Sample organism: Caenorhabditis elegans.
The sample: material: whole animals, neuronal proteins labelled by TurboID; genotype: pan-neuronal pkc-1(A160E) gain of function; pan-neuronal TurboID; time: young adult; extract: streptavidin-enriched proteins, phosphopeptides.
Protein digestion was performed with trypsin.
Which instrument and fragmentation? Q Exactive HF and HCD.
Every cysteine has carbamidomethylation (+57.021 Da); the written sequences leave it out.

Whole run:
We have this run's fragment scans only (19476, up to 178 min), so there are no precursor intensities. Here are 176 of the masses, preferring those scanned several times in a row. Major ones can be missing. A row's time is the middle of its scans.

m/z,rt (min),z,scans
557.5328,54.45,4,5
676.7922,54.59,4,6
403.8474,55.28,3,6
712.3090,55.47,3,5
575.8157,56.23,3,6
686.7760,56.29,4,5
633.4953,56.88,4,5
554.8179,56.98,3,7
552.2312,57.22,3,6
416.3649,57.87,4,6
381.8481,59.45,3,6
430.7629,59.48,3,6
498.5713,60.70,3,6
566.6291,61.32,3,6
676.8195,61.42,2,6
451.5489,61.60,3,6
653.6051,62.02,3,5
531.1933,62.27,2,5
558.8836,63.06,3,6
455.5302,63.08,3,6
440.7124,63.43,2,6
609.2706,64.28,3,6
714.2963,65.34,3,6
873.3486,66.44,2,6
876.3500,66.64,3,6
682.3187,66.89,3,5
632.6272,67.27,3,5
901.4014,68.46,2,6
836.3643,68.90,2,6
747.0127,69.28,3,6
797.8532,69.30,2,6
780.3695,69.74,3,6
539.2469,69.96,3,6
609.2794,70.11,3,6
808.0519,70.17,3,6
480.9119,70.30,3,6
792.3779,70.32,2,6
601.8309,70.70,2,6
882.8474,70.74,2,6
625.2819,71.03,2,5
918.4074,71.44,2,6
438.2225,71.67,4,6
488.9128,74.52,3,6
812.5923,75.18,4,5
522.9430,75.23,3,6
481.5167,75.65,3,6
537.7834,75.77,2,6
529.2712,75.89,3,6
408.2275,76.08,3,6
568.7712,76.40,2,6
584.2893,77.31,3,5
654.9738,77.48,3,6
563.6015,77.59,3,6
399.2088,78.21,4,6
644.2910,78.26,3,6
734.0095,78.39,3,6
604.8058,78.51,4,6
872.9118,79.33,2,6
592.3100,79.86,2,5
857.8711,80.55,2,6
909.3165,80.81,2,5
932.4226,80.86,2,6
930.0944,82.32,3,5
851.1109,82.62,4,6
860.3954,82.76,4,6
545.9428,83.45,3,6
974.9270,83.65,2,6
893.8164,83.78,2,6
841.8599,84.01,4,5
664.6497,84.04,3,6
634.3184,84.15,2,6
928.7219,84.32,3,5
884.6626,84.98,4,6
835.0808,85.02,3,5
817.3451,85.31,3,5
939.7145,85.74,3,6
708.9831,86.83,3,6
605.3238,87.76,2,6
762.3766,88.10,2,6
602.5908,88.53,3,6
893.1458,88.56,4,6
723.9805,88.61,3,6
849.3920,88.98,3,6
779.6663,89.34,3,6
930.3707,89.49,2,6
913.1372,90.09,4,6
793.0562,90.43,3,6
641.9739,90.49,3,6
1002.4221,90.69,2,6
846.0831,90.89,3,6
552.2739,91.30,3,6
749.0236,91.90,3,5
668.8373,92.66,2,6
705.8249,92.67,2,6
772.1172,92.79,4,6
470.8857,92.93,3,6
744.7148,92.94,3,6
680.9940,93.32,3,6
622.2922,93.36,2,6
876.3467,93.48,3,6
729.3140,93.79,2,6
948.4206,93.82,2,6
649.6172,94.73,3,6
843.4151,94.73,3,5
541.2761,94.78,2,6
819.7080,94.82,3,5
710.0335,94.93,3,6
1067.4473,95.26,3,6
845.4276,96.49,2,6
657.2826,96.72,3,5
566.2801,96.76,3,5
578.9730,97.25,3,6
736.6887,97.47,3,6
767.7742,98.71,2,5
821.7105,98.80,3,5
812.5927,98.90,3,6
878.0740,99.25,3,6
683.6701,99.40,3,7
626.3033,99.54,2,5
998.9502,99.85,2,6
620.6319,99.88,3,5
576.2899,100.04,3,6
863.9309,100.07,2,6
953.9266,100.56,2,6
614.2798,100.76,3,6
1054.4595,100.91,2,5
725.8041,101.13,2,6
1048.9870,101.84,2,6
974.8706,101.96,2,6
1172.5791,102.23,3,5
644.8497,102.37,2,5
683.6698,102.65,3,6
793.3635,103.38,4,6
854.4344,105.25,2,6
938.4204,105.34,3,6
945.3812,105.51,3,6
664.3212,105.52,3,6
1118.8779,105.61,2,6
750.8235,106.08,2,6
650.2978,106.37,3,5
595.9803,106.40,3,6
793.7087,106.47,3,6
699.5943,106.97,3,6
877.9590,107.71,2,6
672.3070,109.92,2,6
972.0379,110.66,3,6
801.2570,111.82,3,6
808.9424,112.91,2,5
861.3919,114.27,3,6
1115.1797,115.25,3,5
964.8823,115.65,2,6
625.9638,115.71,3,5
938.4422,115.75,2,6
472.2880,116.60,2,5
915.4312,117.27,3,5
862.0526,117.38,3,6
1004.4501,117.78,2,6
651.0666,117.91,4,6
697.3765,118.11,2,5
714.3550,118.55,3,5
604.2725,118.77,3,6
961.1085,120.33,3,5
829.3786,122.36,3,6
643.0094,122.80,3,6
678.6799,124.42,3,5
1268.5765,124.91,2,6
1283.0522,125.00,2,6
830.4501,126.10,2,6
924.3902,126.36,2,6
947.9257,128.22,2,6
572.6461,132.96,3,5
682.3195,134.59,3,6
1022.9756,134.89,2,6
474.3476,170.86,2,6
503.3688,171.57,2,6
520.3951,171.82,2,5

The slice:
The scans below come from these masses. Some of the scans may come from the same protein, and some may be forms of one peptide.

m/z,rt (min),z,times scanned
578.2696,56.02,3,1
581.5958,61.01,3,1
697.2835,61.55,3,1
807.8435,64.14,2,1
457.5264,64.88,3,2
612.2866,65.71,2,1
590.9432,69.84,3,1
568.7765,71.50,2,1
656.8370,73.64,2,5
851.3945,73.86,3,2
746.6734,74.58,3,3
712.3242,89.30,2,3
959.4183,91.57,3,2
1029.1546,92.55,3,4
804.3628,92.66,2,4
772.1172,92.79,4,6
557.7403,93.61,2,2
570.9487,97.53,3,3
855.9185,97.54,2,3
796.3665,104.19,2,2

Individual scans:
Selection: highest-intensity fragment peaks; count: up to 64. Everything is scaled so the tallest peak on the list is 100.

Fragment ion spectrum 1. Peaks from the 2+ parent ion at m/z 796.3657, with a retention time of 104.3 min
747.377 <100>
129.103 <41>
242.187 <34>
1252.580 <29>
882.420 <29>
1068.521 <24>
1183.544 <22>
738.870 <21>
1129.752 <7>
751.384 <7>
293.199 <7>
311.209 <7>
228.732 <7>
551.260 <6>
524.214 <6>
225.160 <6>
Top candidate: KLS[+79.9663]DSVMSIASMSR
Reliability: good
Ion assignments:
747.377 <100> "p-98(2+)"
129.103 <41> "?"
242.187 <34> "b2"
1252.580 <29> "y12-98"
882.420 <29> "y8"
1068.521 <24> "y10"
1183.544 <22> "y11"
738.870 <21> "?"
1129.752 <7> "?"
751.384 <7> "y7"
293.199 <7> "?"
311.209 <7> "b3-98"
228.732 <7> "?"
551.260 <6> "y5"
524.214 <6> "b4"
225.160 <6> "b2-17"

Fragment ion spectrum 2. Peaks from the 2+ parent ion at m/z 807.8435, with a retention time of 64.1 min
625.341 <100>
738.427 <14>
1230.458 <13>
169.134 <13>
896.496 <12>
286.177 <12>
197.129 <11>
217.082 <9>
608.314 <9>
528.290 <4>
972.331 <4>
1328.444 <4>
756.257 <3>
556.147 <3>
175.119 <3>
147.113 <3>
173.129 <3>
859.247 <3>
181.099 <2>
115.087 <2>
Top candidate: TDSGDY[+79.9663]GTLPPQQR
Reliability: tentative
Other possibilities: TDS[+79.9663]GDYGTLPPQQR, speculative
The doubt is over which residue is modified.
Ion assignments (top candidate):
625.341 <100> "y5"
738.427 <14> "y6"
1230.458 <13> "?"
169.134 <13> "?"
896.496 <12> "y8"
286.177 <12> "?"
197.129 <11> "?"
217.082 <9> "b2"
608.314 <9> "y5-17"
528.290 <4> "y4"
972.331 <4> "b9-18"
1328.444 <4> "?"
756.257 <3> "?"
556.147 <3> "?"
175.119 <3> "y1"
147.113 <3> "?"
173.129 <3> "?"
859.247 <3> "b8-18"
181.099 <2> "?"
115.087 <2> "?"

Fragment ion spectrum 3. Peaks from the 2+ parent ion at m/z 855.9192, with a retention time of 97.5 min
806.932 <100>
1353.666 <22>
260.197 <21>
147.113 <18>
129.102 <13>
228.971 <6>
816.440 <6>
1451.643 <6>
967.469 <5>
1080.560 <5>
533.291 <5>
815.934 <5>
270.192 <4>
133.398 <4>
Top candidate: RLS[+79.9663]IEQEEITGDLK
Reliability: good
Ion assignments:
806.932 <100> "p-98(2+)"
1353.666 <22> "b12-98"
260.197 <21> "y2"
147.113 <18> "y1"
129.102 <13> "y1-18"
228.971 <6> "?"
816.440 <6> "?"
1451.643 <6> "b12"
967.469 <5> "?"
1080.560 <5> "b9-98"
533.291 <5> "y5"
815.934 <5> "?"
270.192 <4> "b2"
133.398 <4> "?"

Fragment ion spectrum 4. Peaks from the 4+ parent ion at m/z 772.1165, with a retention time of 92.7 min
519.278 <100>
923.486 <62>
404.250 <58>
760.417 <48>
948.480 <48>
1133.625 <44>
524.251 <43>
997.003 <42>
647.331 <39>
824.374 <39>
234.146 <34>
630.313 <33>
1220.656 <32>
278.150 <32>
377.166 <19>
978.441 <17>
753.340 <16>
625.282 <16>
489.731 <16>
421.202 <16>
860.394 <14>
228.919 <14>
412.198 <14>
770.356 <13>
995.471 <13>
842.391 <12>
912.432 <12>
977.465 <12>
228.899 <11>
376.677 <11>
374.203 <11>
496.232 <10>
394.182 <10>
Top candidate: QQHFTQAAT[+79.9663]PPPTNHESPLYLQNGLSK via the M+1 peak
Reliability: speculative
Other possibilities: VEAVS[+79.9663]IAIDDGKGRMLLGSDVNY[+79.9663]YIAR, speculative; VEAVS[+79.9663]IAIDDGKGRMLLGSDVNYY[+79.9663]IAR, speculative
Ion assignments (top candidate):
519.278 <100> "?"
923.486 <62> "?"
404.250 <58> "y4"
760.417 <48> "?"
948.480 <48> "?"
1133.625 <44> "?"
524.251 <43> "?"
997.003 <42> "?"
647.331 <39> "?"
824.374 <39> "b7-17"
234.146 <34> "y2"
630.313 <33> "?"
1220.656 <32> "?"
278.150 <32> "?"
377.166 <19> "b6-17(2+)"
978.441 <17> "?"
753.340 <16> "b6-17"
625.282 <16> "b5-17"
489.731 <16> "?"
421.202 <16> "b7(2+)"
860.394 <14> "?"
228.919 <14> "?"
412.198 <14> "b7-18(2+)"
770.356 <13> "b6"
995.471 <13> "b9-98"
842.391 <12> "?"
912.432 <12> "b8"
977.465 <12> "?"
228.899 <11> "?"
376.677 <11> "b6-18(2+)"
374.203 <11> "?"
496.232 <10> "?"
394.182 <10> "b3"

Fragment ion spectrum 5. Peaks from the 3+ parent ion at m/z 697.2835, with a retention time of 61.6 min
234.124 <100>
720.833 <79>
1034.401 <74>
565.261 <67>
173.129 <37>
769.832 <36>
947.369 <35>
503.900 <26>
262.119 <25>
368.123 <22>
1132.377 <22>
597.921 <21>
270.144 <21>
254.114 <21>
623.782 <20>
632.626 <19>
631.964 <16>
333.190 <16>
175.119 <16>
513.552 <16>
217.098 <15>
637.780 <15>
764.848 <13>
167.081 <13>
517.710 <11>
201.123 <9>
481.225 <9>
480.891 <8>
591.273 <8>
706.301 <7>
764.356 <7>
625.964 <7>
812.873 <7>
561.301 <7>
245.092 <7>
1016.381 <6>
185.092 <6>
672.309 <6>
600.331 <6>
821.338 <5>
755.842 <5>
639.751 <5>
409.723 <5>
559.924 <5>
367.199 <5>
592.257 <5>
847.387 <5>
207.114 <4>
Top candidate: SIS[+79.9663]PSPPS[+79.9663]DDEEKEKER
Reliability: good
Other possibilities: S[+79.9663]ISPSPPS[+79.9663]DDEEKEKER, speculative
The doubt is over which residue is modified.
Ion assignments (top candidate):
234.124 <100> "?"
720.833 <79> "y12-98(2+)"
1034.401 <74> "?"
565.261 <67> "?"
173.129 <37> "a2"
769.832 <36> "y12(2+)"
947.369 <35> "?"
503.900 <26> "?"
262.119 <25> "?"
368.123 <22> "b3"
1132.377 <22> "?"
597.921 <21> "?"
270.144 <21> "b3-98"
254.114 <21> "?"
623.782 <20> "y10-98(2+)"
632.626 <19> "?"
631.964 <16> "?"
333.190 <16> "?"
175.119 <16> "y1"
513.552 <16> "?"
217.098 <15> "?"
637.780 <15> "?"
764.848 <13> "?"
167.081 <13> "?"
517.710 <11> "?"
201.123 <9> "b2"
481.225 <9> "?"
480.891 <8> "?"
591.273 <8> "?"
706.301 <7> "?"
764.356 <7> "y13-98(2+)"
625.964 <7> "?"
812.873 <7> "y14-98(2+)"
561.301 <7> "y4"
245.092 <7> "?"
1016.381 <6> "?"
185.092 <6> "?"
672.309 <6> "y11-98(2+)"
600.331 <6> "?"
821.338 <5> "?"
755.842 <5> "?"
639.751 <5> "?"
409.723 <5> "y6(2+)"
559.924 <5> "?"
367.199 <5> "b4-98"
592.257 <5> "?"
847.387 <5> "?"
207.114 <4> "?"

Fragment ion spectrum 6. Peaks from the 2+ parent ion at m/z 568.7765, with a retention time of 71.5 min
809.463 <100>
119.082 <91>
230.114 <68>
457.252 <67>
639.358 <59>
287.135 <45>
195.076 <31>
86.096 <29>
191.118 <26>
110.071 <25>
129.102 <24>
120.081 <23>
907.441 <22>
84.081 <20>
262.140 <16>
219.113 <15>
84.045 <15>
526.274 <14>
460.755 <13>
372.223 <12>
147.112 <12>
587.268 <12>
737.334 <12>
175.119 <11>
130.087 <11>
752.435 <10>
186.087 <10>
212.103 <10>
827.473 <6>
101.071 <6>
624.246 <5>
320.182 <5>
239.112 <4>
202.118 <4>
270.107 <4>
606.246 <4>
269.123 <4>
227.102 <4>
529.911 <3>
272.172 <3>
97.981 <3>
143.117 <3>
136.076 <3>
Top candidate: TQGILS[+79.9663]PGQR
Reliability: firm
Ion assignments:
809.463 <100> "y8-98"
119.082 <91> "?"
230.114 <68> "b2"
457.252 <67> "y4"
639.358 <59> "y6-98"
287.135 <45> "b3"
195.076 <31> "?"
86.096 <29> "immonium L/I"
191.118 <26> "?"
110.071 <25> "?"
129.102 <24> "?"
120.081 <23> "?"
907.441 <22> "y8"
84.081 <20> "?"
262.140 <16> "?"
219.113 <15> "?"
84.045 <15> "immonium Q-17"
526.274 <14> "y5-98"
460.755 <13> "?"
372.223 <12> "?"
147.112 <12> "?"
587.268 <12> "?"
737.334 <12> "y6"
175.119 <11> "y1"
130.087 <11> "?"
752.435 <10> "y7-98"
186.087 <10> "internal-QG"
212.103 <10> "b2-18"
827.473 <6> "?"
101.071 <6> "immonium Q"
624.246 <5> "y5"
320.182 <5> "y6-98(2+)"
239.112 <4> "?"
202.118 <4> "a2"
270.107 <4> "b3-17"
606.246 <4> "?"
269.123 <4> "b3-18"
227.102 <4> "?"
529.911 <3> "?"
272.172 <3> "?"
97.981 <3> "?"
143.117 <3> "?"
136.076 <3> "?"

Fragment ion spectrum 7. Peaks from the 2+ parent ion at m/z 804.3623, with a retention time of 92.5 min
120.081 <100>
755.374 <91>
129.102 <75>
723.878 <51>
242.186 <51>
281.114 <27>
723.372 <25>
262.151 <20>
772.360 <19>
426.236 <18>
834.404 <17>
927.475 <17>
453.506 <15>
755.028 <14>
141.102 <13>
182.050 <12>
Top candidate: KLS[+79.9663]DSVM[+15.9949]SIASMSR
Reliability: speculative
Other possibilities: KLSDSVM[+15.9949]S[+79.9663]IASMSR, speculative; KLSDS[+79.9663]VM[+15.9949]SIASMSR, speculative; KLSDSVM[+15.9949]SIAS[+79.9663]MSR, speculative
The doubt is over which residue is modified.
Ion assignments (top candidate):
120.081 <100> "?"
755.374 <91> "p-98(2+)"
129.102 <75> "?"
723.878 <51> "?"
242.186 <51> "b2"
281.114 <27> "?"
723.372 <25> "?"
262.151 <20> "y2"
772.360 <19> "p-64(2+)"
426.236 <18> "b4-98"
834.404 <17> "?"
927.475 <17> "?"
453.506 <15> "?"
755.028 <14> "?"
141.102 <13> "?"
182.050 <12> "?"

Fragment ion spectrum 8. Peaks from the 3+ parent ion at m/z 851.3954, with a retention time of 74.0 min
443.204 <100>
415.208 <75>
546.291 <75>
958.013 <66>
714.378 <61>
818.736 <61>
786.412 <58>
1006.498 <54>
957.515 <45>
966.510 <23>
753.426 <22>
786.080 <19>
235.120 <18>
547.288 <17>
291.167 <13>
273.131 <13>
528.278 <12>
Top candidate: AAYHPQVNTARPVS[+79.9663]VS[+79.9663]PAPSAGSK
Reliability: tentative
Other possibilities: AAYHPQVNT[+79.9663]ARPVSVS[+79.9663]PAPSAGSK, speculative
The doubt is over which residue is modified.
Ion assignments (top candidate):
443.204 <100> "b4"
415.208 <75> "a4"
546.291 <75> "y6"
958.013 <66> "?"
714.378 <61> "y8"
818.736 <61> "p-98(3+)"
786.412 <58> "?"
1006.498 <54> "y20-98(2+)"
957.515 <45> "?"
966.510 <23> "?"
753.426 <22> "?"
786.080 <19> "?"
235.120 <18> "internal-HP"
547.288 <17> "?"
291.167 <13> "y3"
273.131 <13> "?"
528.278 <12> "y6-18"

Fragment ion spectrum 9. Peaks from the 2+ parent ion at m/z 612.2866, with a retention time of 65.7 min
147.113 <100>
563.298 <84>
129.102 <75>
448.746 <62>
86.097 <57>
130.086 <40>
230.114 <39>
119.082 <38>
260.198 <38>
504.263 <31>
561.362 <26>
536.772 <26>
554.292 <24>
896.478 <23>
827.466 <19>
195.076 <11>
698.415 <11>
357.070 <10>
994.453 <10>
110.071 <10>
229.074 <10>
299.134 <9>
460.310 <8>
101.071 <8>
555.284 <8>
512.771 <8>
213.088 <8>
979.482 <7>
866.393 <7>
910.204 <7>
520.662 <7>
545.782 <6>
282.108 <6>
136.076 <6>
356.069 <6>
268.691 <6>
Top candidate: TQS[+79.9663]EHTSLLK
Reliability: firm
Ion assignments:
147.113 <100> "y1"
563.298 <84> "p-98(2+)"
129.102 <75> "y1-18"
448.746 <62> "y8-98(2+)"
86.097 <57> "immonium L/I"
130.086 <40> "y1-17"
230.114 <39> "b2"
119.082 <38> "?"
260.198 <38> "y2"
504.263 <31> "?"
561.362 <26> "y5"
536.772 <26> "?"
554.292 <24> "?"
896.478 <23> "y8-98"
827.466 <19> "y7"
195.076 <11> "?"
698.415 <11> "y6"
357.070 <10> "?"
994.453 <10> "y8"
110.071 <10> "immonium H"
229.074 <10> "?"
299.134 <9> "b3-98"
460.310 <8> "y4"
101.071 <8> "immonium Q"
555.284 <8> "?"
512.771 <8> "y9-98(2+)"
213.088 <8> "b2-17"
979.482 <7> "b9-98"
866.393 <7> "b8-98"
910.204 <7> "?"
520.662 <7> "?"
545.782 <6> "?"
282.108 <6> "?"
136.076 <6> "?"
356.069 <6> "?"
268.691 <6> "?"

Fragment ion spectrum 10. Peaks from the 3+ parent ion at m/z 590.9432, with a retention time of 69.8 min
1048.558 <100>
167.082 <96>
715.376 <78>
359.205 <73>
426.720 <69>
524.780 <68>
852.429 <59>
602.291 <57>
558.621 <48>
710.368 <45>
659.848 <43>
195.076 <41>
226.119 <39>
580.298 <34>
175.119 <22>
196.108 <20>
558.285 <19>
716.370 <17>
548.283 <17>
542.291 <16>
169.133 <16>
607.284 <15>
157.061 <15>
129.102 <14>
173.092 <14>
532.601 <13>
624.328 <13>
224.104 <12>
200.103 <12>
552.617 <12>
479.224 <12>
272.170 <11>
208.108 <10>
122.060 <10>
Top candidate: SS[+79.9663]PTAAQPVHIQDSPR
Reliability: fair
Other possibilities: S[+79.9663]SPTAAQPVHIQDSPR, speculative
The doubt is over which residue is modified.
Ion assignments (top candidate):
1048.558 <100> "y9"
167.082 <96> "?"
715.376 <78> "y6"
359.205 <73> "y3"
426.720 <69> "y7(2+)"
524.780 <68> "y9(2+)"
852.429 <59> "y7"
602.291 <57> "y5"
558.621 <48> "?"
710.368 <45> "y13(2+)"
659.848 <43> "y12(2+)"
195.076 <41> "?"
226.119 <39> "internal-QP"
580.298 <34> "y10-17(2+)"
175.119 <22> "y1"
196.108 <20> "?"
558.285 <19> "p-98(3+)"
716.370 <17> "?"
548.283 <17> "?"
542.291 <16> "?"
169.133 <16> "?"
607.284 <15> "?"
157.061 <15> "b2-98"
129.102 <14> "?"
173.092 <14> "internal-TA"
532.601 <13> "?"
624.328 <13> "y11(2+)"
224.104 <12> "?"
200.103 <12> "internal-AQ"
552.617 <12> "?"
479.224 <12> "?"
272.170 <11> "y2"
208.108 <10> "?"
122.060 <10> "?"

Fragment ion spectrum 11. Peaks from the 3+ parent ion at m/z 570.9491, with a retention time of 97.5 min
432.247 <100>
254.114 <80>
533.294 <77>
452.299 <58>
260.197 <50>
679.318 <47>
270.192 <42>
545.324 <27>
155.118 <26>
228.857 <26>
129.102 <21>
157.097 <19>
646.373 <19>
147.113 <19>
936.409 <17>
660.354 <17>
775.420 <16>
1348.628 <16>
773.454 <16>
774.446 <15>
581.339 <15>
The same neutral mass as scan 3, at another charge and at about the same time. The peaks in common include that scan's b2, y1, y2 and y5.
Top candidate: RLS[+79.9663]IEQEEITGDLK
Reliability: firm
Ion assignments:
432.247 <100> "y4"
254.114 <80> "?"
533.294 <77> "y5"
452.299 <58> "b4-98"
260.197 <50> "y2"
679.318 <47> "b5"
270.192 <42> "b2"
545.324 <27> "?"
155.118 <26> "?"
228.857 <26> "?"
129.102 <21> "y1-18"
157.097 <19> "?"
646.373 <19> "y6"
147.113 <19> "y1"
936.409 <17> "?"
660.354 <17> "?"
775.420 <16> "y7"
1348.628 <16> "?"
773.454 <16> "?"
774.446 <15> "?"
581.339 <15> "b5-98"

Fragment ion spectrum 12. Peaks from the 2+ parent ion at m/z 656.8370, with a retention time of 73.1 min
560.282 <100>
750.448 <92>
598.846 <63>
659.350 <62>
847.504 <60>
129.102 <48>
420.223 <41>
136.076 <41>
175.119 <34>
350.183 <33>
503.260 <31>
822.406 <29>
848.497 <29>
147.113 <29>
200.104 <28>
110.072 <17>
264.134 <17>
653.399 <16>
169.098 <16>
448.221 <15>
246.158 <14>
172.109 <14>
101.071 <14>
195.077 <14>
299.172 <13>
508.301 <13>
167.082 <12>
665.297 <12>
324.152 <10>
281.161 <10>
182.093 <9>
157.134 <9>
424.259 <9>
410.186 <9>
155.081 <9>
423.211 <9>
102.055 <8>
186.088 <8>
Top candidate: QAVS[+79.9663]PPPAAGPIK
Reliability: firm
Ion assignments:
560.282 <100> "?"
750.448 <92> "y8"
598.846 <63> "?"
659.350 <62> "b7-98"
847.504 <60> "y9"
129.102 <48> "y1-18"
420.223 <41> "?"
136.076 <41> "?"
175.119 <34> "?"
350.183 <33> "?"
503.260 <31> "?"
822.406 <29> "?"
848.497 <29> "?"
147.113 <29> "y1"
200.104 <28> "b2"
110.072 <17> "?"
264.134 <17> "?"
653.399 <16> "y7"
169.098 <16> "?"
448.221 <15> "?"
246.158 <14> "?"
172.109 <14> "a2"
101.071 <14> "a1"
195.077 <14> "?"
299.172 <13> "b3"
508.301 <13> "y11-98(2+)"
167.082 <12> "?"
665.297 <12> "?"
324.152 <10> "?"
281.161 <10> "b3-18"
182.093 <9> "b2-18"
157.134 <9> "?"
424.259 <9> "y9(2+)"
410.186 <9> "?"
155.081 <9> "?"
423.211 <9> "?"
102.055 <8> "?"
186.088 <8> "?"

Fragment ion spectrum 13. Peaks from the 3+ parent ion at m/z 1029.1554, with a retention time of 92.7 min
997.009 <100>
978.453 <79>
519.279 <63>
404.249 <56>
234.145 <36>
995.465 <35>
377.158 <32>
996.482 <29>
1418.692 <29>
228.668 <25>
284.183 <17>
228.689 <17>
Top candidate: VEAVS[+79.9663]IAIDDGKGRMLLGSDVNY[+79.9663]YIAR
Reliability: speculative
Other possibilities: VEAVS[+79.9663]IAIDDGKGRMLLGSDVNYY[+79.9663]IAR, speculative; VEAVSIAIDDGKGRMLLGS[+79.9663]DVNY[+79.9663]YIAR, speculative; VEAVSIAIDDGKGRMLLGS[+79.9663]DVNYY[+79.9663]IAR, speculative
The doubt is over which residue is modified.
Ion assignments (top candidate):
997.009 <100> "b19(2+)"
978.453 <79> "b9"
519.279 <63> "?"
404.249 <56> "?"
234.145 <36> "?"
995.465 <35> "?"
377.158 <32> "?"
996.482 <29> "p-98(3+)"
1418.692 <29> "?"
228.668 <25> "?"
284.183 <17> "?"
228.689 <17> "?"

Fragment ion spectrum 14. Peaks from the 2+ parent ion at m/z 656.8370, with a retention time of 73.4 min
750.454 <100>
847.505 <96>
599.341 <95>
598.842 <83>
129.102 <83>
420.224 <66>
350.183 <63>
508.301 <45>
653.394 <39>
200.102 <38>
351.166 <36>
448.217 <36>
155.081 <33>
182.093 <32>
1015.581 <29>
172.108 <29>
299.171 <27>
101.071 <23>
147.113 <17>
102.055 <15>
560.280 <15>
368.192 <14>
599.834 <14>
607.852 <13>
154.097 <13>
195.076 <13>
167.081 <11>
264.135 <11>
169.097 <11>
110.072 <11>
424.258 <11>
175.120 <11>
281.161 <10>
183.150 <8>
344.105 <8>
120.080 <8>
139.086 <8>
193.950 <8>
Same precursor as scan 12 and at about the same time. Recurring here: that scan's b2, b3, y1, y7, y8, y9 and y9(2+).
Top candidate: QAVS[+79.9663]PPPAAGPIK
Reliability: firm
Ion assignments:
750.454 <100> "y8"
847.505 <96> "y9"
599.341 <95> "?"
598.842 <83> "?"
129.102 <83> "y1-18"
420.224 <66> "?"
350.183 <63> "?"
508.301 <45> "y11-98(2+)"
653.394 <39> "y7"
200.102 <38> "b2"
351.166 <36> "?"
448.217 <36> "?"
155.081 <33> "internal-GP"
182.093 <32> "b2-18"
1015.581 <29> "y11-98"
172.108 <29> "a2"
299.171 <27> "b3"
101.071 <23> "a1"
147.113 <17> "y1"
102.055 <15> "?"
560.280 <15> "?"
368.192 <14> "b4-98"
599.834 <14> "?"
607.852 <13> "p-98(2+)"
154.097 <13> "?"
195.076 <13> "?"
167.081 <11> "?"
264.135 <11> "?"
169.097 <11> "internal-PA"
110.072 <11> "?"
424.258 <11> "y9(2+)"
175.120 <11> "?"
281.161 <10> "b3-18"
183.150 <8> "?"
344.105 <8> "?"
120.080 <8> "?"
139.086 <8> "?"
193.950 <8> "?"

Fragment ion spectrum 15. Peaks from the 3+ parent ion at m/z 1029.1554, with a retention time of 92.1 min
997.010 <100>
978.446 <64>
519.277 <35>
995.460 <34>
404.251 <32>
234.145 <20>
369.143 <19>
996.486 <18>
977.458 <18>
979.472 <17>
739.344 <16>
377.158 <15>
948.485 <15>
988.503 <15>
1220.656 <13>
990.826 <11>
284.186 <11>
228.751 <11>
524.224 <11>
Top candidate: VEAVS[+79.9663]IAIDDGKGRMLLGSDVNY[+79.9663]YIAR
Reliability: speculative
Other possibilities: VEAVSIAIDDGKGRMLLGS[+79.9663]DVNY[+79.9663]YIAR, speculative; VEAVS[+79.9663]IAIDDGKGRMLLGSDVNYY[+79.9663]IAR, speculative; VEAVSIAIDDGKGRMLLGS[+79.9663]DVNYY[+79.9663]IAR, speculative
The doubt is over which residue is modified.
Ion assignments (top candidate):
997.010 <100> "b19(2+)"
978.446 <64> "b9"
519.277 <35> "?"
995.460 <34> "?"
404.251 <32> "?"
234.145 <20> "?"
369.143 <19> "?"
996.486 <18> "p-98(3+)"
977.458 <18> "?"
979.472 <17> "?"
739.344 <16> "?"
377.158 <15> "?"
948.485 <15> "?"
988.503 <15> "?"
1220.656 <13> "?"
990.826 <11> "?"
284.186 <11> "?"
228.751 <11> "?"
524.224 <11> "?"

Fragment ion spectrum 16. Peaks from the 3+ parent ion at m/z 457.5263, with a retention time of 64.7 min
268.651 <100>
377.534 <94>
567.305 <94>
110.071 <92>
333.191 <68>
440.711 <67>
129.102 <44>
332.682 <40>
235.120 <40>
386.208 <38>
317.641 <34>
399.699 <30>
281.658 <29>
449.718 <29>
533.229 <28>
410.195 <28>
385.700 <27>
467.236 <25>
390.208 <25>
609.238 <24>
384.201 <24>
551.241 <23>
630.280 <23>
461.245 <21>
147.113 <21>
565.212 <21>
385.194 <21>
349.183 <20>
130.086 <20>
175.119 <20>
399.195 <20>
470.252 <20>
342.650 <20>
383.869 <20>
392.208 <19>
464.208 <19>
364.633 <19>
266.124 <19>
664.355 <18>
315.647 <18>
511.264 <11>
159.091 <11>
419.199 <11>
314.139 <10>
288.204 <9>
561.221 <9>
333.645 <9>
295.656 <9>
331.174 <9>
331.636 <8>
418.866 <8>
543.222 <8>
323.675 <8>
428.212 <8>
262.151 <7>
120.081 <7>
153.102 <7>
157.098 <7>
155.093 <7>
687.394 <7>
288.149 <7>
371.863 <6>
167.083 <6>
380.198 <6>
Top candidate: T[+79.9663]RSTT[+79.9663]PPHWK
Reliability: speculative
Other possibilities: TRST[+79.9663]T[+79.9663]PPHWK, speculative; TRS[+79.9663]TT[+79.9663]PPHWK, speculative; T[+79.9663]RST[+79.9663]TPPHWK, speculative
The doubt is over which residue is modified.
Ion assignments (top candidate):
268.651 <100> "?"
377.534 <94> "?"
567.305 <94> "y4"
110.071 <92> "immonium H"
333.191 <68> "y2"
440.711 <67> "?"
129.102 <44> "y1-18"
332.682 <40> "y5(2+)"
235.120 <40> "?"
386.208 <38> "?"
317.641 <34> "?"
399.699 <30> "?"
281.658 <29> "?"
449.718 <29> "?"
533.229 <28> "?"
410.195 <28> "?"
385.700 <27> "?"
467.236 <25> "?"
390.208 <25> "?"
609.238 <24> "b5-98"
384.201 <24> "?"
551.241 <23> "?"
630.280 <23> "?"
461.245 <21> "?"
147.113 <21> "y1"
565.212 <21> "?"
385.194 <21> "?"
349.183 <20> "?"
130.086 <20> "y1-17"
175.119 <20> "?"
399.195 <20> "?"
470.252 <20> "y3"
342.650 <20> "?"
383.869 <20> "?"
392.208 <19> "?"
464.208 <19> "?"
364.633 <19> "?"
266.124 <19> "?"
664.355 <18> "y5"
315.647 <18> "?"
511.264 <11> "?"
159.091 <11> "immonium W"
419.199 <11> "?"
314.139 <10> "?"
288.204 <9> "?"
561.221 <9> "?"
333.645 <9> "?"
295.656 <9> "?"
331.174 <9> "?"
331.636 <8> "?"
418.866 <8> "?"
543.222 <8> "?"
323.675 <8> "?"
428.212 <8> "?"
262.151 <7> "?"
120.081 <7> "?"
153.102 <7> "?"
157.098 <7> "?"
155.093 <7> "?"
687.394 <7> "?"
288.149 <7> "?"
371.863 <6> "?"
167.083 <6> "?"
380.198 <6> "?"

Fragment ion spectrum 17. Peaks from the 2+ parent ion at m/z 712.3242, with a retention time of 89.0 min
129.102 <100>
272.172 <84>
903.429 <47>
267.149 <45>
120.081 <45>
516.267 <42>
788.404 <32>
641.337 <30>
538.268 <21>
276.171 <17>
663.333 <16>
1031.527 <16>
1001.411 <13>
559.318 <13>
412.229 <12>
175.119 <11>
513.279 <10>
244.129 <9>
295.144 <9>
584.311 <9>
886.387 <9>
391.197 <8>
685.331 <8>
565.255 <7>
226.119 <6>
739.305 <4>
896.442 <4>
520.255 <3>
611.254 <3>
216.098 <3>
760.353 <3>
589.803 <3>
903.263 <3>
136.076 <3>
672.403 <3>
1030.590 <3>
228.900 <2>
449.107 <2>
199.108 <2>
Top candidate: no peptide assigned

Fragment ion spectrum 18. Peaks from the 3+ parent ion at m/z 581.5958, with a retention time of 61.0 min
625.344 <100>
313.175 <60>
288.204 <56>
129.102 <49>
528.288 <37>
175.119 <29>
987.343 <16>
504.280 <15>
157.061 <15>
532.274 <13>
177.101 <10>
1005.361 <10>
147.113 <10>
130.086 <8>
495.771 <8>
Top candidate: KTDSGDY[+79.9663]GTLPPQQR
Reliability: tentative
Other possibilities: KTDS[+79.9663]GDYGTLPPQQR, speculative; KT[+79.9663]DSGDYGTLPPQQR, speculative
The doubt is over which residue is modified.
Ion assignments (top candidate):
625.344 <100> "y5"
313.175 <60> "y5(2+)"
288.204 <56> "?"
129.102 <49> "?"
528.288 <37> "y4"
175.119 <29> "y1"
987.343 <16> "b9-18"
504.280 <15> "?"
157.061 <15> "?"
532.274 <13> "?"
177.101 <10> "?"
1005.361 <10> "b9"
147.113 <10> "?"
130.086 <8> "?"
495.771 <8> "?"

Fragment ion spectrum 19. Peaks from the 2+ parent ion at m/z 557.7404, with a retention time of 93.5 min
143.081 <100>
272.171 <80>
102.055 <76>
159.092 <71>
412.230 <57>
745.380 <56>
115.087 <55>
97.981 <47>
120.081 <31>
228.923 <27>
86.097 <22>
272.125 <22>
Top candidate: AAEWFAS[+79.9663]PR
Reliability: firm
Ion assignments:
143.081 <100> "b2"
272.171 <80> "y2"
102.055 <76> "immonium E"
159.092 <71> "immonium W"
412.230 <57> "y4-98"
745.380 <56> "y6-98"
115.087 <55> "a2"
97.981 <47> "?"
120.081 <31> "immonium F"
228.923 <27> "?"
86.097 <22> "?"
272.125 <22> "b3"

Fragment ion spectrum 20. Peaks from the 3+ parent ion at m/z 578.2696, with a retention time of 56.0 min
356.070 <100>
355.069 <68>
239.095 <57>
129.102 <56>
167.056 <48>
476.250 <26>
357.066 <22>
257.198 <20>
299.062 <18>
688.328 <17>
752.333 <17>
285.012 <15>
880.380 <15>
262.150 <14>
Top candidate: KKTVGS[+79.9663]ATQEM[+15.9949]DVSR
Reliability: tentative
Other possibilities: KKT[+79.9663]VGSATQEM[+15.9949]DVSR, speculative; KKTVGSAT[+79.9663]QEM[+15.9949]DVSR, speculative
The doubt is over which residue is modified.
Ion assignments (top candidate):
356.070 <100> "?"
355.069 <68> "?"
239.095 <57> "?"
129.102 <56> "b2(2+)"
167.056 <48> "?"
476.250 <26> "y4"
357.066 <22> "?"
257.198 <20> "b2"
299.062 <18> "?"
688.328 <17> "y6-64"
752.333 <17> "y6"
285.012 <15> "?"
880.380 <15> "y7"
262.150 <14> "y2"

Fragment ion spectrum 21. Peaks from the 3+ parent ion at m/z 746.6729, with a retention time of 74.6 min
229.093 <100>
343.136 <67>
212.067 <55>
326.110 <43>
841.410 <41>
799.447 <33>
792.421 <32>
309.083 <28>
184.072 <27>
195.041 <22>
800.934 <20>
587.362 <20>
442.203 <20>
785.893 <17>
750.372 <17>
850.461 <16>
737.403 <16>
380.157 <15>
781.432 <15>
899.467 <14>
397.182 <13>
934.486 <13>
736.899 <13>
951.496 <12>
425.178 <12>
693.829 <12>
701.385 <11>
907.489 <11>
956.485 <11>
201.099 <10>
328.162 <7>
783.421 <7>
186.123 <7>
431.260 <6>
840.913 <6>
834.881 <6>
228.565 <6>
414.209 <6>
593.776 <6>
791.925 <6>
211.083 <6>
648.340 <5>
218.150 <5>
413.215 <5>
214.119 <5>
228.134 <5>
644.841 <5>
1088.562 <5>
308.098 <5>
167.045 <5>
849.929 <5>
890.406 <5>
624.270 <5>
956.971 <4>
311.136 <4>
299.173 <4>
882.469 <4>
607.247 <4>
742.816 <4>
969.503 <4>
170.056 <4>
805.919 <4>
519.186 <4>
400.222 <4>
Top candidate: NNNVQAISLHS[+79.9663]T[+79.9663]PDRNVAK
Reliability: fair
Other possibilities: NNNVQAIS[+79.9663]LHST[+79.9663]PDRNVAK, speculative
The doubt is over which residue is modified.
Ion assignments (top candidate):
229.093 <100> "b2"
343.136 <67> "b3"
212.067 <55> "b2-17"
326.110 <43> "b3-17"
841.410 <41> "b8"
799.447 <33> "y7"
792.421 <32> "?"
309.083 <28> "?"
184.072 <27> "?"
195.041 <22> "?"
800.934 <20> "?"
587.362 <20> "y5"
442.203 <20> "b4"
785.893 <17> "y14-98(2+)"
750.372 <17> "y13-98(2+)"
850.461 <16> "?"
737.403 <16> "?"
380.157 <15> "?"
781.432 <15> "y7-18"
899.467 <14> "?"
397.182 <13> "?"
934.486 <13> "?"
736.899 <13> "?"
951.496 <12> "?"
425.178 <12> "b4-17"
693.829 <12> "y12-98(2+)"
701.385 <11> "?"
907.489 <11> "?"
956.485 <11> "y17-98(2+)"
201.099 <10> "a2"
328.162 <7> "internal-NNV"
783.421 <7> "?"
186.123 <7> "internal-NV-28"
431.260 <6> "y4"
840.913 <6> "?"
834.881 <6> "y14(2+)"
228.565 <6> "?"
414.209 <6> "a4"
593.776 <6> "y10-98(2+)"
791.925 <6> "?"
211.083 <6> "b2-18"
648.340 <5> "?"
218.150 <5> "y2"
413.215 <5> "internal-NVQA"
214.119 <5> "internal-NV"
228.134 <5> "internal-VQ"
644.841 <5> "?"
1088.562 <5> "?"
308.098 <5> "?"
167.045 <5> "?"
849.929 <5> "y15-98(2+)"
890.406 <5> "y15-17(2+)"
624.270 <5> "b6-17"
956.971 <4> "?"
311.136 <4> "?"
299.173 <4> "internal-VQA"
882.469 <4> "y8-98"
607.247 <4> "?"
742.816 <4> "y12(2+)"
969.503 <4> "?"
170.056 <4> "?"
805.919 <4> "?"
519.186 <4> "?"
400.222 <4> "y7(2+)"

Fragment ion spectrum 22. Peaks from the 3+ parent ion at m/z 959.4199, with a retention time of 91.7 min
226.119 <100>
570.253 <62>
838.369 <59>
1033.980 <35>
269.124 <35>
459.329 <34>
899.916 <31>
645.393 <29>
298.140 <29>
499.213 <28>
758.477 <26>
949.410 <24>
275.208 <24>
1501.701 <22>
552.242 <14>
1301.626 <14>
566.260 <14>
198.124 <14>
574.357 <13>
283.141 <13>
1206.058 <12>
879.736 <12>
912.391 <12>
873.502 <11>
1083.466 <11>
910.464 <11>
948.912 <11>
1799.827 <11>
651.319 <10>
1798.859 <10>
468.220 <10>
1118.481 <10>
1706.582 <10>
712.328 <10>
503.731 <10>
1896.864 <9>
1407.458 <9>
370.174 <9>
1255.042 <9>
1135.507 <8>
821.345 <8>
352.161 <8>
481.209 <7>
Top candidate: unidentified

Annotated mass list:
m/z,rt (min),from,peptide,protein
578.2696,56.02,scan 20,KKTVGS[+79.9663]ATQEM[+15.9949]DVSR (site uncertain),vps-13a
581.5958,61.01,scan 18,KTDSGDY[+79.9663]GTLPPQQR (site uncertain),toca-1
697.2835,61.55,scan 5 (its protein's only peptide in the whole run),SIS[+79.9663]PSPPS[+79.9663]DDEEKEKER (site uncertain),sluh-7 (rests on one peptide)
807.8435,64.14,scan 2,TDSGDY[+79.9663]GTLPPQQR (site uncertain),toca-1
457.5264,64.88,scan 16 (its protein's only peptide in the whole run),T[+79.9663]RSTT[+79.9663]PPHWK (only a guess),"cyn-8, if the peptide is right (rests on one peptide)"
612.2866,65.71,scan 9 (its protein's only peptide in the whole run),TQS[+79.9663]EHTSLLK,rpl-35A (rests on one peptide)
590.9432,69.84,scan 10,SS[+79.9663]PTAAQPVHIQDSPR (site uncertain),alp-1
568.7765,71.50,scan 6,TQGILS[+79.9663]PGQR,alp-1
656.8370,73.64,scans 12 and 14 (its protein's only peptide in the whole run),QAVS[+79.9663]PPPAAGPIK,CUE domain-containing protein (Q9N4I3) (rests on one peptide)
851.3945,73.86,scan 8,AAYHPQVNTARPVS[+79.9663]VS[+79.9663]PAPSAGSK (uncertain),"alp-1, if the peptide is right"
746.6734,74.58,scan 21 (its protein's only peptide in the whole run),NNNVQAISLHS[+79.9663]T[+79.9663]PDRNVAK (site uncertain),lgc-30 (rests on one peptide)
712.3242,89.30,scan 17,unlabelled,-
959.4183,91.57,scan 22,unlabelled,-
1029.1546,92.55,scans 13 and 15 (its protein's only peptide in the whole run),VEAVS[+79.9663]IAIDDGKGRMLLGSDVNY[+79.9663]YIAR (only a guess),"Strictosidine synthase conserved region domain-containing protein (Q22437), if the peptide is right (rests on one peptide)"
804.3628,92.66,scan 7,KLS[+79.9663]DSVM[+15.9949]SIASMSR (only a guess),"vps-13a, if the peptide is right"
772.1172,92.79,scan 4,QQHFTQAAT[+79.9663]PPPTNHESPLYLQNGLSK via the M+1 peak (only a guess),"Uncharacterized protein (F5GUG7), if the peptide is right"
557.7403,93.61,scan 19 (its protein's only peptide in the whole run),AAEWFAS[+79.9663]PR,rgef-1 (rests on one peptide)
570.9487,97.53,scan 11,RLS[+79.9663]IEQEEITGDLK,vps-13a
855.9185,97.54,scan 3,RLS[+79.9663]IEQEEITGDLK,vps-13a
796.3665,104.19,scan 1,KLS[+79.9663]DSVMSIASMSR,vps-13a

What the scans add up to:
- Scans 1, 3, 11 and 20: 3 peptides of Vacuolar protein sorting-associated protein 13 (vps-13a, Q94010). These scans cover residues 1001-1014, 1025-1039 and 1950-1963 of its 3212 residues. Scan 7 may belong here too.
- Scans 2 and 18: 2 peptides of Transducer of Cdc42-dependent actin assembly protein 1 homolog (toca-1, Q19253). These scans cover residues 351-365 of its 592 residues.
- Scans 6 and 10: 2 peptides of PDZ and LIM domain protein Zasp (alp-1, G5EFL5). These scans cover residues 290-305 and 340-349 of its 1424 residues. Scan 8 may belong here too.